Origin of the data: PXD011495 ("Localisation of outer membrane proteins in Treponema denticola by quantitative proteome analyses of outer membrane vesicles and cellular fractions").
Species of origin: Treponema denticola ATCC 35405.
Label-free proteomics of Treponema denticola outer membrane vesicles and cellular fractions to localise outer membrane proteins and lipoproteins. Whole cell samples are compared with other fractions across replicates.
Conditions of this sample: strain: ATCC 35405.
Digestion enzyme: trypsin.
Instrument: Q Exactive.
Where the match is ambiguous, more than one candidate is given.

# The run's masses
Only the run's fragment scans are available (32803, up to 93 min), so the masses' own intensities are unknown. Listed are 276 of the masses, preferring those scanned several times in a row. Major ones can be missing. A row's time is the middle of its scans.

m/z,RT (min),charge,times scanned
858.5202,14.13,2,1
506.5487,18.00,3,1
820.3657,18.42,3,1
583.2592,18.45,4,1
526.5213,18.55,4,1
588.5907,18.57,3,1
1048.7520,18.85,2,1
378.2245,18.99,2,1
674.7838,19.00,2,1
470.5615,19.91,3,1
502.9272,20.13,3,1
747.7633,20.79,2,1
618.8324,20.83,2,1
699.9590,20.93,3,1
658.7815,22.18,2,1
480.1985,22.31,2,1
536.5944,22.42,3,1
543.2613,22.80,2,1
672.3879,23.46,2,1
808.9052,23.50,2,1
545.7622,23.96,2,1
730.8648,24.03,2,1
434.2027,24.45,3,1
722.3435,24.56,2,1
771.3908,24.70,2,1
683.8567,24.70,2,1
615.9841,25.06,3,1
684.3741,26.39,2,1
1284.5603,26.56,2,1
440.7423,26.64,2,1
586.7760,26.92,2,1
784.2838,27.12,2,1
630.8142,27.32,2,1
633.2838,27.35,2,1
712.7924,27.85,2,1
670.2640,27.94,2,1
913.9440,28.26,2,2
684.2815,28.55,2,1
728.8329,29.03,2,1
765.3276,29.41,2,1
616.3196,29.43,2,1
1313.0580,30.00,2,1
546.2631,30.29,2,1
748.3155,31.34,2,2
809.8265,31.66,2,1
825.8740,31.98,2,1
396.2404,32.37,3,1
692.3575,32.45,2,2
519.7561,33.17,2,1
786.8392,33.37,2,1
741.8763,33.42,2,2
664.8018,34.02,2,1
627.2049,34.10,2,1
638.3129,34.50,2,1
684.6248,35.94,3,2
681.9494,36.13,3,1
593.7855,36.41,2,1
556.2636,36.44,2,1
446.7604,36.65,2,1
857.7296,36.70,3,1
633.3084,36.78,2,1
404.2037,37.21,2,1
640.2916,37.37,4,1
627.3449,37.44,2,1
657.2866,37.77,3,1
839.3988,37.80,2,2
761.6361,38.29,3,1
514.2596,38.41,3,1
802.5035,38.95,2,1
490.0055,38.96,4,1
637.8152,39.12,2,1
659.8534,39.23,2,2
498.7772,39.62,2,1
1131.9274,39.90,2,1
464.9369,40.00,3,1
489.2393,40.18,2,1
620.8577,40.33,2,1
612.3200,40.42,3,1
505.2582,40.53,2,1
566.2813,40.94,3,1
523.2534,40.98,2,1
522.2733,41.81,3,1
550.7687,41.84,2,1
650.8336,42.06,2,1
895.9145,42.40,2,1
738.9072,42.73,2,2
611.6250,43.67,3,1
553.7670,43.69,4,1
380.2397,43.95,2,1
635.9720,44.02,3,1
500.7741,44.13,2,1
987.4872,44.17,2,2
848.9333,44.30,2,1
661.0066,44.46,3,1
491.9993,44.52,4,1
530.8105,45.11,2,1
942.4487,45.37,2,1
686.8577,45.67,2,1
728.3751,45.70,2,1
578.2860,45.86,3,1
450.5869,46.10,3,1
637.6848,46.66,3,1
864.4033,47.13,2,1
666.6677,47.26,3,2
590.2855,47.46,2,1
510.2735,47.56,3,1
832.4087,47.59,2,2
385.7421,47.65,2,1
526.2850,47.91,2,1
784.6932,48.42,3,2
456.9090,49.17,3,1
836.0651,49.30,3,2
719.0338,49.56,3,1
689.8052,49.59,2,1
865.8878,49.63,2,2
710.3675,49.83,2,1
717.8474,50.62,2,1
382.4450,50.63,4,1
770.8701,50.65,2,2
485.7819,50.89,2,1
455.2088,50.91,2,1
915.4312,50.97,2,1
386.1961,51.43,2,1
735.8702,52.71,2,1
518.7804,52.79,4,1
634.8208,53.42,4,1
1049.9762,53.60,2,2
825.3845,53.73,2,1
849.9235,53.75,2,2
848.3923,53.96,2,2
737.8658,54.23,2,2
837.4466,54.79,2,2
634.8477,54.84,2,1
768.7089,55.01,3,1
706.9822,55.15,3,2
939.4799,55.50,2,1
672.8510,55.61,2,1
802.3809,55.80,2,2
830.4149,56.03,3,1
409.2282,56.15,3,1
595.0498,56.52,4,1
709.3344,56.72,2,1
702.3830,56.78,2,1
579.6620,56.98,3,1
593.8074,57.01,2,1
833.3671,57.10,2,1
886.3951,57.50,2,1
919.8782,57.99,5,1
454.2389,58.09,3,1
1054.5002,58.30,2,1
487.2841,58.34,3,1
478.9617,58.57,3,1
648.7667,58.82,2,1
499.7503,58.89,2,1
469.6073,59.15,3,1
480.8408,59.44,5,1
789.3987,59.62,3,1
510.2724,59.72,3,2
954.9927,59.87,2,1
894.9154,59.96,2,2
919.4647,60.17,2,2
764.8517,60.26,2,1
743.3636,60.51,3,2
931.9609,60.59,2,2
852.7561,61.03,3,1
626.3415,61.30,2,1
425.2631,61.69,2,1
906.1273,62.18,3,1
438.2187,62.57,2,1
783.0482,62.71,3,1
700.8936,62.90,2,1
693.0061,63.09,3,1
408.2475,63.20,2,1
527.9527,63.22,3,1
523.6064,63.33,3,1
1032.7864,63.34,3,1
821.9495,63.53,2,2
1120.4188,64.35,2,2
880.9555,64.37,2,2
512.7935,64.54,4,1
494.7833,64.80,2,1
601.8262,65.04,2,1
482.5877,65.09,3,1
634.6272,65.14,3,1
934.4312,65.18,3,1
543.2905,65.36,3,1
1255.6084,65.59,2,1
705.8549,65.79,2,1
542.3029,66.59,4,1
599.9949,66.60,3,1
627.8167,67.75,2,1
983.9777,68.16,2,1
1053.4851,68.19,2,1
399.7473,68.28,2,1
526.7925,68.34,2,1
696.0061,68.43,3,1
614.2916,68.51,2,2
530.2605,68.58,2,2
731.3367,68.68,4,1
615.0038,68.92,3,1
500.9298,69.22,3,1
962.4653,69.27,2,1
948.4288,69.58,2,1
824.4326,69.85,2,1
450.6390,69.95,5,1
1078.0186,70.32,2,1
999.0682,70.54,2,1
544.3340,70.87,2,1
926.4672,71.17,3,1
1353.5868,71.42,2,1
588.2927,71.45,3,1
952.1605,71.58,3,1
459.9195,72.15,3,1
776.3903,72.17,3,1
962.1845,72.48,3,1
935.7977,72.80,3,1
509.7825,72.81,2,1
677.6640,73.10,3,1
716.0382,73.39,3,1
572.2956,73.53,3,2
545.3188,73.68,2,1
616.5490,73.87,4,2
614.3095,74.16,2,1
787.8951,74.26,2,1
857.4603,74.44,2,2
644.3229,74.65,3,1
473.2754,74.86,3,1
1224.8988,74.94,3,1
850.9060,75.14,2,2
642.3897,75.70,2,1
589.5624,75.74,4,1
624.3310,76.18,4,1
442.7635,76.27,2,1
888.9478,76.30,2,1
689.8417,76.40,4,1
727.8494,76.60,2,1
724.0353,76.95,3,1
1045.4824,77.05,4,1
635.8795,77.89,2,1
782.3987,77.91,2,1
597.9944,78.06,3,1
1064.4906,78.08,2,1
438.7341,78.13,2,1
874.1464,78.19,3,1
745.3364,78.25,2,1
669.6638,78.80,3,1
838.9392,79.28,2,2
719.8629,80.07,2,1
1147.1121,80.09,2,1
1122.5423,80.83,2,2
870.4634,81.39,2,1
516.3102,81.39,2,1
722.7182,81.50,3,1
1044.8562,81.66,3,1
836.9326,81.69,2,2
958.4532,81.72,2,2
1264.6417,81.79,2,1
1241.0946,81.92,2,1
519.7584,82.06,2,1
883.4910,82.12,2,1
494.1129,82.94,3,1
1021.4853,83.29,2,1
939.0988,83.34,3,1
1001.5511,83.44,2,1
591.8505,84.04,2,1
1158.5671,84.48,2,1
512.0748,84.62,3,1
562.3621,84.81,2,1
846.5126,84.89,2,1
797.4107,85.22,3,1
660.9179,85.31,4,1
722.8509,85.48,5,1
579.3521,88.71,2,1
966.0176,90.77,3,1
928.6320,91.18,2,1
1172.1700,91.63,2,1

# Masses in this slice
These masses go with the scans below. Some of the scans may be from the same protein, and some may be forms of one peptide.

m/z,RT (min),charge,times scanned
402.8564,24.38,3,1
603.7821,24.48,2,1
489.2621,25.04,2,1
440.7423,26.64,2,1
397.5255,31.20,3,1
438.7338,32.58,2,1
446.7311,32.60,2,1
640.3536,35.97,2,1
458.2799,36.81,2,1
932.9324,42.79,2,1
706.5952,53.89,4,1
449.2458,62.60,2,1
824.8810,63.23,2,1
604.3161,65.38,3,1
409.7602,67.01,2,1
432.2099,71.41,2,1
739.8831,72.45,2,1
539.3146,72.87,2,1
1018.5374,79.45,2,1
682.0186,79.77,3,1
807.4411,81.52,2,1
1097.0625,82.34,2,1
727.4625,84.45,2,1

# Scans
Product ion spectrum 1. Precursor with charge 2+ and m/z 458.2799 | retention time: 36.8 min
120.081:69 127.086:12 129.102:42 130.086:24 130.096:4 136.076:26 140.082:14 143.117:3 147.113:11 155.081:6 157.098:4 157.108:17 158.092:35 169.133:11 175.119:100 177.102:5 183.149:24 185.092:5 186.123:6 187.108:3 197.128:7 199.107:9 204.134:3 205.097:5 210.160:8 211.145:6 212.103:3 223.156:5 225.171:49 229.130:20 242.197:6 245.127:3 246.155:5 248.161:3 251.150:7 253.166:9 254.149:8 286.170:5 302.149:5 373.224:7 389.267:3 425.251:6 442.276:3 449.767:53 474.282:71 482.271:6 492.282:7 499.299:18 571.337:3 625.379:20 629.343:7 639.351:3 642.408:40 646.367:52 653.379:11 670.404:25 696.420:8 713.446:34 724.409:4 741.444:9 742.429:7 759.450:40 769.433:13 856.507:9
Call: RIFGPVAR, probability 0.99
Fragment matches:
175.119,y1
246.155,y2
442.276,y4
499.299,y5
646.367,y6
759.450,y7
474.282,b4
571.337,b5
286.170,b5^2+
670.404,b6
741.444,b7
157.108,y1-18
158.092,y1-17
229.130,y2-17
425.251,y4-17
482.271,y5-17
629.343,y6-17
742.429,y7-17
253.166,b2-17
653.379,b6-17
724.409,b7-17
242.197,a2
389.267,a3
642.408,a6
713.446,a7
449.767,prec-17^2+
127.086,int. GP-28
155.081,int. GP
169.133,int. PV-28
177.102,int. FG-28
197.128,int. PV
205.097,int. FG
254.149,int. GPV
302.149,int. FGP
120.081,imm. F

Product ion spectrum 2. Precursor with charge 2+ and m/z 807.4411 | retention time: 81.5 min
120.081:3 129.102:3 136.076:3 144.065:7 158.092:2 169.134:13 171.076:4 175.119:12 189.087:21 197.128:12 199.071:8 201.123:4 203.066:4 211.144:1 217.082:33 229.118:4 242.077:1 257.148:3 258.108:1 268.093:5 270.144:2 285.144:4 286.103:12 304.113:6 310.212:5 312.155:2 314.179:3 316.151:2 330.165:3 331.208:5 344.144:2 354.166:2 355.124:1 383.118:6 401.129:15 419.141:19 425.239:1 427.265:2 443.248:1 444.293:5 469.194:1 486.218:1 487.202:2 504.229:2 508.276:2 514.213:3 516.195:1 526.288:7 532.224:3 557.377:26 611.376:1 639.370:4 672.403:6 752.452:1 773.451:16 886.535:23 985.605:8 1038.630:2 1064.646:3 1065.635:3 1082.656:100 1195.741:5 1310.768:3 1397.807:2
Call: DTSDLPVLTDILGVR, probability 0.99
Fragment matches:
175.119,y1
331.208,y3
444.293,y4
557.377,y5
672.403,y6
773.451,y7
886.535,y8
985.605,y9
1082.656,y10
1195.741,y11
1310.768,y12
1397.807,y13
217.082,b2
304.113,b3
419.141,b4
532.224,b5
158.092,y1-17
314.179,y3-17
427.265,y4-17
1064.646,y10-18
1065.635,y10-17
199.071,b2-18
286.103,b3-18
401.129,b4-18
514.213,b5-18
189.087,a2
504.229,a5
169.134,int. PV-28
197.128,int. PV
201.123,int. DL-28
203.066,int. SD
211.144,int. LP
229.118,int. DL
310.212,int. LPV
312.155,int. LTD-18
316.151,int. SDL
330.165,int. LTD
425.239,int. DLPV
443.248,int. LTDI
526.288,int. PVLTD
639.370,int. PVLTDI

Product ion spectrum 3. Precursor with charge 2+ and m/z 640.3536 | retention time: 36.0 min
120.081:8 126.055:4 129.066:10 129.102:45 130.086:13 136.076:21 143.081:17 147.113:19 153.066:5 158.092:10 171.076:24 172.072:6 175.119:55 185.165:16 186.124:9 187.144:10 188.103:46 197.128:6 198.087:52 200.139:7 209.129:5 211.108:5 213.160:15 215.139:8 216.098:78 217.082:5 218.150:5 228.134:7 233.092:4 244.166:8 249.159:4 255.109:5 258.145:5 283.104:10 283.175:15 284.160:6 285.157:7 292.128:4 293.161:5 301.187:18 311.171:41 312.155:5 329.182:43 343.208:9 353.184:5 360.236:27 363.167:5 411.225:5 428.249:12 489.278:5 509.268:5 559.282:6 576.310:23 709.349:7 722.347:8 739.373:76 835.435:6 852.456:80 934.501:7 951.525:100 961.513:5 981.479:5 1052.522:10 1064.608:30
Call: NTIVIYSEGKR, probability 0.99
Fragment matches:
175.119,y1
360.236,y3
489.278,y4
576.310,y5
739.373,y6
852.456,y7
951.525,y8
1064.608,y9
216.098,b2
329.182,b3
428.249,b4
158.092,y1-17
343.208,y3-17
559.282,y5-17
722.347,y6-17
835.435,y7-17
934.501,y8-17
198.087,b2-18
311.171,b3-18
312.155,b3-17
411.225,b4-17
188.103,a2
301.187,a3
185.165,int. IV-28
186.124,int. GK
187.144,int. TI-28
197.128,int. TI-18
213.160,int. IV
215.139,int. TI
217.082,int. SE
136.076,imm. Y

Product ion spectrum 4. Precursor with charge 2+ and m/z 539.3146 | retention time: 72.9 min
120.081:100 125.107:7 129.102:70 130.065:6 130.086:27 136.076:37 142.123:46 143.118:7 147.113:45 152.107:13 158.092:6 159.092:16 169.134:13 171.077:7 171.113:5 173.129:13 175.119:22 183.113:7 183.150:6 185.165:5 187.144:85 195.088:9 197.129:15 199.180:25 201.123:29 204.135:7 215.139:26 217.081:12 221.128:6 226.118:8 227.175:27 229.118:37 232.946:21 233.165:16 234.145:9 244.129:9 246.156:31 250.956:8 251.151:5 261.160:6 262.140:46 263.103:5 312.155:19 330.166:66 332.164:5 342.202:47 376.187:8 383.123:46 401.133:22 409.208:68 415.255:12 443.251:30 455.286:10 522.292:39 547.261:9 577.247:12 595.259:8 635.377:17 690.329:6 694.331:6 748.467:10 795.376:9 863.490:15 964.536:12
Call: ITDIIIFDK, probability 0.99
Fragment matches:
147.113,y1
262.140,y2
409.208,y3
522.292,y4
635.377,y5
748.467,y6
863.490,y7
964.536,y8
215.139,b2
330.166,b3
443.251,b4
129.102,y1-18
130.086,y1-17
244.129,y2-18
197.129,b2-18
312.155,b3-18
187.144,a2
415.255,a4
199.180,int. II-28
201.123,int. DI-28
217.081,int. TD
227.175,int. II
229.118,int. DI
233.165,int. IF-28
261.160,int. IF
263.103,int. FD
342.202,int. DII
376.187,int. IFD
455.286,int. DIII
120.081,imm. F

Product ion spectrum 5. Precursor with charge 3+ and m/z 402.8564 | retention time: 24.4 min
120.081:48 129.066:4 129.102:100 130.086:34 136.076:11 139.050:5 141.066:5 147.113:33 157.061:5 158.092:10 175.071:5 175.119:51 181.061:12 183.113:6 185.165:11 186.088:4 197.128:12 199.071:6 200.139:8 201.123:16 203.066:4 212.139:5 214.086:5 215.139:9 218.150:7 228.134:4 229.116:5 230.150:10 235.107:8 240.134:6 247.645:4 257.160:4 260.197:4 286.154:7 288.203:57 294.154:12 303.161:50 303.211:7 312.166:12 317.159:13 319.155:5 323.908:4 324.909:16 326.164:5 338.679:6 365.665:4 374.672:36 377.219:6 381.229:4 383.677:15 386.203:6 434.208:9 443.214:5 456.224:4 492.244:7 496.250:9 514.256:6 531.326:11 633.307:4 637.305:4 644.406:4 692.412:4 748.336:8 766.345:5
Call: ELRDHDFM[+15.9949]K, probability 0.98
Fragment matches:
147.113,y1
514.256,b4
326.164,b5^2+
766.345,b6
383.677,b6^2+
129.102,y1-18
130.086,y1-17
230.150,y2-64
377.219,y3-64
492.244,y4-64
496.250,b4-18
633.307,b5-18
317.159,b5-18^2+
748.336,b6-18
374.672,b6-18^2+
215.139,a2
120.081,imm. F

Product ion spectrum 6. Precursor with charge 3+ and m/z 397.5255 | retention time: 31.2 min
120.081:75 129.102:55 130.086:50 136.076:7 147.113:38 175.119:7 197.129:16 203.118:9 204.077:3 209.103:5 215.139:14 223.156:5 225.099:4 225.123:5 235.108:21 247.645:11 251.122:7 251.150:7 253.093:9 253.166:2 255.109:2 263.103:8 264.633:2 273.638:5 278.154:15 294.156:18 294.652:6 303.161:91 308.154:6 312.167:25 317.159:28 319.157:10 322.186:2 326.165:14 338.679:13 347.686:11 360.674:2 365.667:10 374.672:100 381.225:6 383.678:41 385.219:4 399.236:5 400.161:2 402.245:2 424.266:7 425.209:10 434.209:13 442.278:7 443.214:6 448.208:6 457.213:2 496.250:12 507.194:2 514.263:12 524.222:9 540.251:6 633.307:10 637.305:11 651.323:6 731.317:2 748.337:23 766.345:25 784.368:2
Compared with scan 5, this peptide measures about 15.99 Da lighter. Shared peaks include that scan's b4, b5^2+, b6, b6^2+ and y1.
Call: ELRDHDFMK, probability 0.99
Fragment matches:
147.113,y1
278.154,y2
540.251,y4
399.236,b3
514.263,b4
651.323,b5
326.165,b5^2+
766.345,b6
383.678,b6^2+
457.213,b7^2+
129.102,y1-18
130.086,y1-17
225.123,b2-18
381.225,b3-18
496.250,b4-18
633.307,b5-18
317.159,b5-18^2+
748.337,b6-18
374.672,b6-18^2+
448.208,b7-18^2+
215.139,a2
225.099,int. DH-28
235.108,int. DF-28
253.093,int. DH
263.103,int. DF
385.219,int. LRD
400.161,int. HDF
524.222,int. RDHD
120.081,imm. F

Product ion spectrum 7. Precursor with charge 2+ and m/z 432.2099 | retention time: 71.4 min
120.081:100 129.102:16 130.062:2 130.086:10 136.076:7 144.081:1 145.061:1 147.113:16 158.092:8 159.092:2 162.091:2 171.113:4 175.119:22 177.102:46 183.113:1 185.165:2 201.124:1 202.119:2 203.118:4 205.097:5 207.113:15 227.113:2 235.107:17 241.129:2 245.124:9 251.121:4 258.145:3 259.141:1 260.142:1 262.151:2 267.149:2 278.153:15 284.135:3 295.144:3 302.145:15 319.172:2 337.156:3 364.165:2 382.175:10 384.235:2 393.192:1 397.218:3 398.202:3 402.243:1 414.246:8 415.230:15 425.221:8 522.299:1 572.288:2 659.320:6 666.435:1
Call: GFSFFMK, probability 0.98
Fragment matches:
147.113,y1
278.153,y2
425.221,y3
572.288,y4
659.320,y5
205.097,b2
129.102,y1-18
130.086,y1-17
260.142,y2-18
177.102,a2
207.113,int. FS-28
235.107,int. FS
267.149,int. FF-28
295.144,int. FF
364.165,int. FSF-18
382.175,int. FSF
120.081,imm. F

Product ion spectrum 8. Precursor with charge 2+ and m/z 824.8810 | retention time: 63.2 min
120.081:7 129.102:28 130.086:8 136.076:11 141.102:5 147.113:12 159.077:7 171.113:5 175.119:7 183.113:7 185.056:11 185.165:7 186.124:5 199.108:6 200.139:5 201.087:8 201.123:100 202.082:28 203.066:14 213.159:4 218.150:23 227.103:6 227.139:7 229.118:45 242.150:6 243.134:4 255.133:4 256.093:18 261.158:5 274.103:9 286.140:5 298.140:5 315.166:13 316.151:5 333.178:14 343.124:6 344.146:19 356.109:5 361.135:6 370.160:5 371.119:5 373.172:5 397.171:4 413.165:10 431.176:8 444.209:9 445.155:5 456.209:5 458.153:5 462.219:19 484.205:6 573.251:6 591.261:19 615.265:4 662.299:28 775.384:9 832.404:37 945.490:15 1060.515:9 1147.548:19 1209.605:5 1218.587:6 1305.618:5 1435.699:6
Call: DLDSASDLGLAEEDAK, probability 0.99
Fragment matches:
147.113,y1
218.150,y2
333.178,y3
462.219,y4
591.261,y5
662.299,y6
775.384,y7
832.404,y8
945.490,y9
1060.515,y10
1147.548,y11
1218.587,y12
1305.618,y13
229.118,b2
344.146,b3
431.176,b4
129.102,y1-18
130.086,y1-17
200.139,y2-18
315.166,y3-18
444.209,y4-18
573.251,y5-18
413.165,b4-18
484.205,b5-18
201.123,a2
316.151,a3
159.077,int. SA
171.113,int. LG
185.056,int. DS-18
201.087,int. AE
203.066,int. DS
242.150,int. GLA
256.093,int. DSA-18
274.103,int. DSA
286.140,int. DLG
361.135,int. DSAS
373.172,int. SDLG
445.155,int. AEED

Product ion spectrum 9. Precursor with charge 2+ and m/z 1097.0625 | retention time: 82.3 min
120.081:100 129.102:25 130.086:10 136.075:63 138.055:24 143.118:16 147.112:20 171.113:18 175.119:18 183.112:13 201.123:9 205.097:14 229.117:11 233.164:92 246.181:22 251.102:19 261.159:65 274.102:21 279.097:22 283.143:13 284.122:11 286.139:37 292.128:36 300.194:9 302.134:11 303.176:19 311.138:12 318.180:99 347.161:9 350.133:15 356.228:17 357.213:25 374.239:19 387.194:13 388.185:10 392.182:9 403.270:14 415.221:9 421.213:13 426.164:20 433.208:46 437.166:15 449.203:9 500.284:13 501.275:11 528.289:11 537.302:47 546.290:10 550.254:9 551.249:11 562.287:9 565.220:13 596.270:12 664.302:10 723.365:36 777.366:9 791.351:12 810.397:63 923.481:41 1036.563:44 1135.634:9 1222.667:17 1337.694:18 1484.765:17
Call: LFGLDYFDSVLLSGEYQVK, probability 0.99
Fragment matches:
147.112,y1
246.181,y2
374.239,y3
537.302,y4
723.365,y6
810.397,y7
923.481,y8
1036.563,y9
1135.634,y10
1222.667,y11
1337.694,y12
1484.765,y13
261.159,b2
318.180,b3
546.290,b5
129.102,y1-18
130.086,y1-17
356.228,y3-18
357.213,y3-17
233.164,a2
143.118,int. GL-28
171.113,int. GL
183.112,int. LS-18
201.123,int. LS
205.097,int. FG
229.117,int. LD
251.102,int. DY-28
274.102,int. SGE
279.097,int. DY
283.143,int. YF-28
284.122,int. DSV-18
286.139,int. GLD
292.128,int. YQ
302.134,int. DSV
311.138,int. YF
350.133,int. FDS
392.182,int. LDY
415.221,int. DSVL
426.164,int. DYF
433.208,int. FGLD
437.166,int. SGEY
449.203,int. GLDY
120.081,imm. F
136.075,imm. Y

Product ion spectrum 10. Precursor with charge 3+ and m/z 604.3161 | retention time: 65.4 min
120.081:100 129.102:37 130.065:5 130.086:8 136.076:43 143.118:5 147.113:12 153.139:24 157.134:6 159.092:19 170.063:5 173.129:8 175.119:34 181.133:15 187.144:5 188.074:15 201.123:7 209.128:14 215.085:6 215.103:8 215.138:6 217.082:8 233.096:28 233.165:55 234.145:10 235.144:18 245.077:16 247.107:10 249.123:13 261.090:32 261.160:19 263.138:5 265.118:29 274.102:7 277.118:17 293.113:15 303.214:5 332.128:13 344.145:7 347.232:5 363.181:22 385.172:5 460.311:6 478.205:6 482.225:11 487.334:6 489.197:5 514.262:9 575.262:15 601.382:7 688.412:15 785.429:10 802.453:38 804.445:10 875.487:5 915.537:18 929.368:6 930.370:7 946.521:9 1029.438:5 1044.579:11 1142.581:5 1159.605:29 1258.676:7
Call: LFEYVDEINSNAIKR, probability 0.99
Fragment matches:
175.119,y1
303.214,y2
487.334,y4
601.382,y5
688.412,y6
802.453,y7
915.537,y8
1044.579,y9
1159.605,y10
1258.676,y11
261.160,b2
785.429,y7-17
1142.581,y10-17
233.165,a2
215.103,int. VD
217.082,int. DE-28
235.144,int. YV-28
245.077,int. DE
249.123,int. FE-28
263.138,int. YV
265.118,int. EY-28
277.118,int. FE
293.113,int. EY
344.145,int. VDE
120.081,imm. F
136.076,imm. Y

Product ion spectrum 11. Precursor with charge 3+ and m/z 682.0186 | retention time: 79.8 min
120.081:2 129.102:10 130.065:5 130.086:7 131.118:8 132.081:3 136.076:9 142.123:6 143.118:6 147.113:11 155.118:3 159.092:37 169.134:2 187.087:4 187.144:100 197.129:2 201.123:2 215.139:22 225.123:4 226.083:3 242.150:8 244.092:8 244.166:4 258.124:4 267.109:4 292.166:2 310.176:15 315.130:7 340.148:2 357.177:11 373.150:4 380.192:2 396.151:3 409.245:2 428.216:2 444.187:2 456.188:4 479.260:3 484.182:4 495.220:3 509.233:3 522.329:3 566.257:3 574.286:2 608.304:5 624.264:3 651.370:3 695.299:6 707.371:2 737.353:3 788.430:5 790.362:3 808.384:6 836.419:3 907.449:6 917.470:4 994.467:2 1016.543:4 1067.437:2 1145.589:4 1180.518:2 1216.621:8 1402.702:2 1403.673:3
Call: TILQDAWAEVEHELVYK, probability 0.99
Fragment matches:
147.113,y1
310.176,y2
409.245,y3
522.329,y4
651.370,y5
788.430,y6
917.470,y7
1016.543,y8
1145.589,y9
1216.621,y10
1402.702,y11
215.139,b2
129.102,y1-18
130.086,y1-17
292.166,y2-18
197.129,b2-18
187.144,a2
242.150,int. LQ
244.092,int. QD
258.124,int. AW
267.109,int. EH
315.130,int. QDA
357.177,int. LQD
373.150,int. DAW
380.192,int. HEL
396.151,int. EHE
428.216,int. LQDA
444.187,int. DAWA
479.260,int. HELV
495.220,int. EVEH
509.233,int. EHEL
136.076,imm. Y
159.092,imm. W

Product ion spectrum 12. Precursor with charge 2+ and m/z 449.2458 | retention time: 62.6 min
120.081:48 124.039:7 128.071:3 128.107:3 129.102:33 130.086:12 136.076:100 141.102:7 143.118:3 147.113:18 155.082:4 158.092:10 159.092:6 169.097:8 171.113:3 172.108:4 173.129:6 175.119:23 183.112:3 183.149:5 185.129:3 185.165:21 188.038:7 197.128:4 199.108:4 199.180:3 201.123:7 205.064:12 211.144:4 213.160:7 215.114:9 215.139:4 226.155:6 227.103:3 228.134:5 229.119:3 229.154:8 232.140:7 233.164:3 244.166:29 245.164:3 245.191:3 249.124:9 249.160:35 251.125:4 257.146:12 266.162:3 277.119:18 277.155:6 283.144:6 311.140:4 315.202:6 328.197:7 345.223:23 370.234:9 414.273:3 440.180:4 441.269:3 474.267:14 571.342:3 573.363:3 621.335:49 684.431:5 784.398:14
Call: LYFEIGR, probability 0.99
Fragment matches:
175.119,y1
232.140,y2
345.223,y3
474.267,y4
621.335,y5
784.398,y6
277.155,b2
158.092,y1-17
215.114,y2-17
328.197,y3-17
249.160,a2
143.118,int. IG-28
171.113,int. IG
249.124,int. FE-28
277.119,int. FE
283.144,int. YF-28
311.140,int. YF
440.180,int. YFE
120.081,imm. F
136.076,imm. Y

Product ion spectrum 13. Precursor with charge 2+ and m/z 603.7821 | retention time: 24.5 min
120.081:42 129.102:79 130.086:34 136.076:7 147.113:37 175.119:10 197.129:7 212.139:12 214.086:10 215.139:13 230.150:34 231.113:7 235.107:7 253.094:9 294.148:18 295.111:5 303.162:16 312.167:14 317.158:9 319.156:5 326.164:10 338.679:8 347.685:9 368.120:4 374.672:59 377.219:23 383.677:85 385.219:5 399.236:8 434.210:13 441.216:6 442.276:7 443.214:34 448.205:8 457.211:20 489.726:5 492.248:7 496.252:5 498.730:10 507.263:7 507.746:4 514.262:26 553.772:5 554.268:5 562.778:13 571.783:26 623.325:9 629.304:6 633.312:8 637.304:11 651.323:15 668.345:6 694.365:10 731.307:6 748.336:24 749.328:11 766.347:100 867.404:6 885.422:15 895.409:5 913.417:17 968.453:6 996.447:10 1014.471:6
The same neutral mass as scan 5, in a different charge state and at about the same time. The peaks in common include scan 5's b4, b5^2+, b6, b6^2+ and y1.
Call: ELRDHDFM[+15.9949]K, probability 0.99
Fragment matches:
147.113,y1
294.148,y2
441.216,y3
399.236,b3
514.262,b4
651.323,b5
326.164,b5^2+
766.347,b6
383.677,b6^2+
913.417,b7
457.211,b7^2+
129.102,y1-18
130.086,y1-17
230.150,y2-64
377.219,y3-64
492.248,y4-64
629.304,y5-64
496.252,b4-18
633.312,b5-18
317.158,b5-18^2+
748.336,b6-18
749.328,b6-17
374.672,b6-18^2+
895.409,b7-18
448.205,b7-18^2+
996.447,b8-64
215.139,a2
623.325,a5
885.422,a7
571.783,prec-64^2+
253.094,int. DH
295.111,int. FM[+15.9949]
368.120,int. DHD
385.219,int. LRD
120.081,imm. F

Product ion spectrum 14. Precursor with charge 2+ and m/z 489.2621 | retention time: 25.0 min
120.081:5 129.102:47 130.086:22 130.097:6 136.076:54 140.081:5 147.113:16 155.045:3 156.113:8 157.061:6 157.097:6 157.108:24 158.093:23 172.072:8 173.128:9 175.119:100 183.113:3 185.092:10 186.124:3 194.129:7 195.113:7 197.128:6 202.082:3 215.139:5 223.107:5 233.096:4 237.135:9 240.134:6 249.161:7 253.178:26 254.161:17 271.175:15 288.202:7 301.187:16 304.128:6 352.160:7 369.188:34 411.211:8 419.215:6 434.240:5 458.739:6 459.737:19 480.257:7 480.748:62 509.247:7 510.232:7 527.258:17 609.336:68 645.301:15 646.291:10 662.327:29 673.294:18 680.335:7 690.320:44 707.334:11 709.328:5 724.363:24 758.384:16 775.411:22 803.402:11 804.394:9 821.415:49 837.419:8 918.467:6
Call: RPDGTYIR, probability 0.99
Fragment matches:
175.119,y1
288.202,y2
609.336,y5
724.363,y6
821.415,y7
411.211,y7^2+
254.161,b2
369.188,b3
527.258,b5
690.320,b6
803.402,b7
157.108,y1-18
158.093,y1-17
271.175,y2-17
434.240,y3-17
707.334,y6-17
804.394,y7-17
237.135,b2-17
352.160,b3-17
509.247,b5-18
510.232,b5-17
673.294,b6-17
662.327,a6
775.411,a7
480.257,prec-18^2+
480.748,prec-17^2+
136.076,imm. Y

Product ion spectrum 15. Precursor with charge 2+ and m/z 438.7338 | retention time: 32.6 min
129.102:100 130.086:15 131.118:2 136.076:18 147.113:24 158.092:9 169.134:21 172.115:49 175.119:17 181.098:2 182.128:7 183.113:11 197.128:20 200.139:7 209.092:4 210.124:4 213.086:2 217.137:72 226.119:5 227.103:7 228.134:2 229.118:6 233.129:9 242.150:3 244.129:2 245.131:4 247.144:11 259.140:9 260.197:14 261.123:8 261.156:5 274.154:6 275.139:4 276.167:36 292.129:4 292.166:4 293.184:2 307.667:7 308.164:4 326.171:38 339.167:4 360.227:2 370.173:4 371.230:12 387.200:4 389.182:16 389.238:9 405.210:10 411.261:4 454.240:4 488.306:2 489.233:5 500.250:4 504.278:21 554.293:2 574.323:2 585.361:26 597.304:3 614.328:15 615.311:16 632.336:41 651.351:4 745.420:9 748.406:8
Call: MIQVETR, probability 0.99
Fragment matches:
175.119,y1
276.167,y2
405.210,y3
504.278,y4
632.336,y5
745.420,y6
245.131,b2
158.092,y1-17
259.140,y2-17
387.200,y3-18
244.129,y4-17^2+
614.328,y5-18
615.311,y5-17
307.667,y5-18^2+
217.137,a2

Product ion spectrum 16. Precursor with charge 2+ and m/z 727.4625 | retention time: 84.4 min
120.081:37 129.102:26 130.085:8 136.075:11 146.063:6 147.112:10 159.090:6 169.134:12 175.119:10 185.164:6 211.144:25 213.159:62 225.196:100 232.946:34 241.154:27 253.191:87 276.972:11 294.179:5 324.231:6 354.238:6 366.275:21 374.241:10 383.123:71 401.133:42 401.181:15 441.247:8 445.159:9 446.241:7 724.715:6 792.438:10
Call: none found

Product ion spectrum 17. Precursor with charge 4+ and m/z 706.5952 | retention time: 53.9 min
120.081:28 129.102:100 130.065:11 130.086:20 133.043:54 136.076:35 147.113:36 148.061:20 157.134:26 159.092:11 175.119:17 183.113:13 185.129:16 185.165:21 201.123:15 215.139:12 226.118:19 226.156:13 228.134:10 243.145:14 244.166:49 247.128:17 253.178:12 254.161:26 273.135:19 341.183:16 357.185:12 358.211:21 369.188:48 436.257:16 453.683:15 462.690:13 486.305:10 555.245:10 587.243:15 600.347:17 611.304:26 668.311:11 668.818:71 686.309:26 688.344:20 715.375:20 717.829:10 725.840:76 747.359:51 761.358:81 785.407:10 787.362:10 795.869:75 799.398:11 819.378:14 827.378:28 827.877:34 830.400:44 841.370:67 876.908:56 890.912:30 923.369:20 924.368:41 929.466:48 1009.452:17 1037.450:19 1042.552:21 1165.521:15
Call: RPDGTYIRFDDNAC[+57.0215]VIVDDNKNPK picked at isotope +1, probability 0.99
Fragment matches:
147.113,y1
244.166,y2
358.211,y3
486.305,y4
600.347,y5
715.375,y6
830.400,y7
929.466,y8
1042.552,y9
254.161,b2
369.188,b3
611.304,b10^2+
668.818,b11^2+
725.840,b12^2+
761.358,b13^2+
841.370,b14^2+
890.912,b15^2+
129.102,y1-18
130.086,y1-17
226.156,y2-18
341.183,y3-17
243.145,int. NK
120.081,imm. F
133.043,imm. C(cam)
136.076,imm. Y

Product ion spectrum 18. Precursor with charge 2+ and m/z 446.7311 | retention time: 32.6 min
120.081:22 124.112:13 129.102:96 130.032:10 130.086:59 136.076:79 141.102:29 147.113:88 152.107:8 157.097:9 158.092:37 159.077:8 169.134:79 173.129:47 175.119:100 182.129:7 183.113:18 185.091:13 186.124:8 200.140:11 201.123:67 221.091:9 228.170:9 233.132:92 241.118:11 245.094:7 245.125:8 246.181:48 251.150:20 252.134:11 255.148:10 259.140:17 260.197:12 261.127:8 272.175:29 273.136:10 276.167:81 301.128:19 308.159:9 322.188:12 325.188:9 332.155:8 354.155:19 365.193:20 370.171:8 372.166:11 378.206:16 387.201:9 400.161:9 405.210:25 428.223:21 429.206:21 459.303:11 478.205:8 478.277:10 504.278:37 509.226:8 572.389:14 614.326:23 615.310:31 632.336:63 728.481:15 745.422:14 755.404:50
Against scan 15, this peptide measures about 15.99 Da heavier. The peaks in common include scan 15's y1, y2, y3, y4, y5 and y6. Shifted by that mass: that scan's b2 to 261.127.
Call: M[+15.9949]IQVETR, probability 0.99
Fragment matches:
175.119,y1
276.167,y2
405.210,y3
504.278,y4
632.336,y5
745.422,y6
261.127,b2
158.092,y1-17
259.140,y2-17
387.201,y3-18
614.326,y5-18
615.310,y5-17
308.159,y5-17^2+
325.188,b3-64
233.132,a2

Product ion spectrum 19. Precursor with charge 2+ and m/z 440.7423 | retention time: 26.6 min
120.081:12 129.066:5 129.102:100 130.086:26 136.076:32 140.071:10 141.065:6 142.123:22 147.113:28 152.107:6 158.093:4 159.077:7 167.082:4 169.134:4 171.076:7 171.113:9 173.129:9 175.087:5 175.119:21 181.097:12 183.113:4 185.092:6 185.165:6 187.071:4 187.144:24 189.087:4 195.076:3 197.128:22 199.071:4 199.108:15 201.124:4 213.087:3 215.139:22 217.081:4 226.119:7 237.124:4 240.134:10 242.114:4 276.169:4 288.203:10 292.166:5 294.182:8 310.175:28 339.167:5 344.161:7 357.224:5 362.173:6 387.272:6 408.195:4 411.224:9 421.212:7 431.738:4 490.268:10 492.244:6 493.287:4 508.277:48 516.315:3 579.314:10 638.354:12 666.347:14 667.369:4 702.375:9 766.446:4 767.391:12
Call: ITSAPTYK, probability 0.99
Fragment matches:
147.113,y1
310.175,y2
411.224,y3
508.277,y4
579.314,y5
666.347,y6
767.391,y7
215.139,b2
129.102,y1-18
130.086,y1-17
292.166,y2-18
490.268,y4-18
197.128,b2-18
187.144,a2
431.738,prec-18^2+
141.065,int. SA-18
159.077,int. SA
171.076,int. TS-18
171.113,int. PT-28
181.097,int. PT-18
189.087,int. TS
199.108,int. PT
344.161,int. PTY-18
362.173,int. PTY
136.076,imm. Y

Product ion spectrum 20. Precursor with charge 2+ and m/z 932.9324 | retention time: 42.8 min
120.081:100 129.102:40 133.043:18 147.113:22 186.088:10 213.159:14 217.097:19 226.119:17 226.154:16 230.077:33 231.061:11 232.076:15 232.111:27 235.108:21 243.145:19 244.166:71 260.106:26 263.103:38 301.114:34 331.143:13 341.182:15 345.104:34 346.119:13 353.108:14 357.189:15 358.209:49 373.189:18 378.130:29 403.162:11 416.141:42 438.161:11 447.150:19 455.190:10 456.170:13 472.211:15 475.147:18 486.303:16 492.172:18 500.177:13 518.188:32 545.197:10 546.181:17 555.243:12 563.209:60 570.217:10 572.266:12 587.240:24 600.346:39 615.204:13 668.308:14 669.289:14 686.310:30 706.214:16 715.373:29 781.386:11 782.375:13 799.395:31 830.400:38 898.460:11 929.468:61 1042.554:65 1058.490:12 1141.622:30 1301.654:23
Call: FDDNAC[+57.0215]VIVDDNKNPK picked at isotope +1, probability 0.99
Fragment matches:
147.113,y1
244.166,y2
358.209,y3
486.303,y4
600.346,y5
715.373,y6
830.400,y7
929.468,y8
1042.554,y9
1141.622,y10
1301.654,y11
263.103,b2
378.130,b3
492.172,b4
563.209,b5
129.102,y1-18
226.154,y2-18
341.182,y3-17
475.147,b4-17
545.197,b5-18
546.181,b5-17
706.214,b6-17
235.108,a2
186.088,int. NA
213.159,int. VI
230.077,int. DN
231.061,int. DD
232.076,int. AC[+57.0215]
232.111,int. C[+57.0215]V-28
243.145,int. NK
260.106,int. C[+57.0215]V
301.114,int. DNA
331.143,int. AC[+57.0215]V
345.104,int. DDN
346.119,int. NAC[+57.0215]
357.189,int. NKN
373.189,int. C[+57.0215]VI
416.141,int. DDNA
120.081,imm. F
133.043,imm. C(cam)

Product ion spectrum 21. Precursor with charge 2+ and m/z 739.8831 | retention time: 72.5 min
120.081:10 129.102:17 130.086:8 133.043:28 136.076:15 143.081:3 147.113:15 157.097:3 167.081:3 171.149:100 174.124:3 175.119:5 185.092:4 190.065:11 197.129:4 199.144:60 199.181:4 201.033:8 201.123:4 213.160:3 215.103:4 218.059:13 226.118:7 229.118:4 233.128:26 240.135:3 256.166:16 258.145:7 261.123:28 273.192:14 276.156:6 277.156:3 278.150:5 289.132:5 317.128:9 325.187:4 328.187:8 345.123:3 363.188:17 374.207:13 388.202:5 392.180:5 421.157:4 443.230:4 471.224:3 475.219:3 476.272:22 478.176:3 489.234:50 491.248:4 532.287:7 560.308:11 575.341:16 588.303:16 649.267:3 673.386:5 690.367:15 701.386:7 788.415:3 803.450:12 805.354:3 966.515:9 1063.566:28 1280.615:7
Call: VVGC[+57.0215]PYLDVLSEK, probability 0.99
Fragment matches:
147.113,y1
276.156,y2
363.188,y3
476.272,y4
575.341,y5
690.367,y6
803.450,y7
966.515,y8
1063.566,y9
532.287,y9^2+
1280.615,y11
199.144,b2
256.166,b3
129.102,y1-18
130.086,y1-17
258.145,y2-18
171.149,a2
157.097,int. VG
190.065,int. GC[+57.0215]-28
201.123,int. LS
213.160,int. VL
215.103,int. DV
218.059,int. GC[+57.0215]
229.118,int. LD
233.128,int. PY-28
261.123,int. PY
277.156,int. YL
317.128,int. VGC[+57.0215]
328.187,int. LDV
374.207,int. PYL
392.180,int. YLD
421.157,int. C[+57.0215]PY
478.176,int. GC[+57.0215]PY
489.234,int. PYLD
491.248,int. YLDV
588.303,int. PYLDV
701.386,int. PYLDVL
133.043,imm. C(cam)
136.076,imm. Y

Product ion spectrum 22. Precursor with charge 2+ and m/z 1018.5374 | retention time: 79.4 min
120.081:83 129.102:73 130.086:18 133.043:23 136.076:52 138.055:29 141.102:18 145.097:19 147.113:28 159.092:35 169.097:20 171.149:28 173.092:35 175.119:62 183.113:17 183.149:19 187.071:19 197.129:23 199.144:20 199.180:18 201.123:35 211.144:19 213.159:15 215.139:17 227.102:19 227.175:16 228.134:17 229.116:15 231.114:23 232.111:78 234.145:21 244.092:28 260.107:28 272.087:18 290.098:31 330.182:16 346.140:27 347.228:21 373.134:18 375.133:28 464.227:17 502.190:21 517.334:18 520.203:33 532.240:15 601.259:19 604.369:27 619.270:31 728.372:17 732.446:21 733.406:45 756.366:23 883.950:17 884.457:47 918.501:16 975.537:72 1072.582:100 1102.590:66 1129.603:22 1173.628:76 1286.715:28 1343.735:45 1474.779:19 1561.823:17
Call: SSDFTVLIAPSWGASGILSK, probability 0.99
Fragment matches:
147.113,y1
234.145,y2
347.228,y3
517.334,y5
604.369,y6
918.501,y9
1102.590,y11
1173.628,y12
1286.715,y13
290.098,b3
129.102,y1-18
130.086,y1-17
272.087,b3-18
520.203,b5-18
619.270,b6-18
120.081,imm. F
159.092,imm. W

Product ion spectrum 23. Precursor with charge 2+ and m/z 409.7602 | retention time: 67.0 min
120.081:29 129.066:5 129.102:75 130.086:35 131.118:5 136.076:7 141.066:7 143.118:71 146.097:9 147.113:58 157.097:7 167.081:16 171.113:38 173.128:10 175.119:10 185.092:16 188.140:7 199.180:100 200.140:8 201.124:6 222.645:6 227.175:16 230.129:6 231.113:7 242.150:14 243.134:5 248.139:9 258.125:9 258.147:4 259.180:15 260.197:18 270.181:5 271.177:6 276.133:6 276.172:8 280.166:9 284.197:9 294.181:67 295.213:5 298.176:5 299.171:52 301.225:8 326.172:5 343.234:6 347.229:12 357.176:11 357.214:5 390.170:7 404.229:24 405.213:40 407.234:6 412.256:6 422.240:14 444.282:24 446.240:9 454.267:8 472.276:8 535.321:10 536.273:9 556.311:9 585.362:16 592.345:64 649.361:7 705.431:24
Call: LLGLQFK, probability 0.98
Fragment matches:
147.113,y1
294.181,y2
422.240,y3
535.321,y4
592.345,y5
705.431,y6
227.175,b2
284.197,b3
129.102,y1-18
130.086,y1-17
276.172,y2-18
404.229,y3-18
405.213,y3-17
199.180,a2
143.118,int. LG-28
171.113,int. LG
242.150,int. LQ
248.139,int. QF-28
276.133,int. QF
299.171,int. GLQ
412.256,int. LGLQ
446.240,int. GLQF
120.081,imm. F

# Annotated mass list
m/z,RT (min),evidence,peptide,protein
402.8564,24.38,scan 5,ELRDHDFM[+15.9949]K,rplN
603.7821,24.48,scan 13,ELRDHDFM[+15.9949]K,rplN
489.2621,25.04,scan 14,RPDGTYIR,rplN
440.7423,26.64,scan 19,ITSAPTYK,RelA/SpoT domain protein (Q73M01)
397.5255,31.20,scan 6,ELRDHDFMK,rplN
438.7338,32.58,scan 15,MIQVETR,rplN
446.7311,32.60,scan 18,M[+15.9949]IQVETR,rplN
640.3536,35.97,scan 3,NTIVIYSEGKR,CDP-glycerol:poly(Glycerophosphate) glycerophosphotransferase (Q73MS2)
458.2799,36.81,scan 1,RIFGPVAR,rplN
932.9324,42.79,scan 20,FDDNAC[+57.0215]VIVDDNKNPK picked at isotope +1,rplN
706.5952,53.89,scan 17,RPDGTYIRFDDNAC[+57.0215]VIVDDNKNPK picked at isotope +1,rplN
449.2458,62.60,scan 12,LYFEIGR,ltaE
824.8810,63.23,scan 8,DLDSASDLGLAEEDAK,RelA/SpoT domain protein (Q73M01)
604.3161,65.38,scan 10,LFEYVDEINSNAIKR,ltaE
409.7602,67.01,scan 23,LLGLQFK,ltaE
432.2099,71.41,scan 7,GFSFFMK,ltaE
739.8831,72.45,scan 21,VVGC[+57.0215]PYLDVLSEK,CDP-glycerol:poly(Glycerophosphate) glycerophosphotransferase (Q73MS2)
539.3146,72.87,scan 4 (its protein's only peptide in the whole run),ITDIIIFDK,hflX (rests on one peptide)
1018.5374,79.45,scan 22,SSDFTVLIAPSWGASGILSK,CDP-glycerol:poly(Glycerophosphate) glycerophosphotransferase (Q73MS2)
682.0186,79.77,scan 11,TILQDAWAEVEHELVYK,RelA/SpoT domain protein (Q73M01)
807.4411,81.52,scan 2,DTSDLPVLTDILGVR,RelA/SpoT domain protein (Q73M01)
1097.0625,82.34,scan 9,LFGLDYFDSVLLSGEYQVK,CDP-glycerol:poly(Glycerophosphate) glycerophosphotransferase (Q73MS2)
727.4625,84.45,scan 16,not assigned,-

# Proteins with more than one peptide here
- Scans 1, 5, 6, 13, 14, 15, 17, 18 and 20: 6 peptides of Large ribosomal subunit protein uL14 (rplN, Q73PM2). These scans cover residues 1-7, 71-94 and 97-113 of its 122 residues.
- Scans 2, 8, 11 and 19: 4 peptides of RelA/SpoT domain protein (TDE_1711, Q73M01). These scans cover residues 21-28, 49-63, 133-149 and 360-375 of its 388 residues.
- Scans 3, 9, 21 and 22: 4 peptides of CDP-glycerol:poly(Glycerophosphate) glycerophosphotransferase (TDE_1435, Q73MS2). These scans cover residues 35-45, 142-160, 178-190 and 198-217 of its 386 residues.
- Scans 7, 10, 12 and 23: 4 peptides of L-threonine aldolase, low-specificity (ltaE, Q73RT0). These scans cover residues 242-248, 255-261, 278-284 and 337-351 of its 351 residues.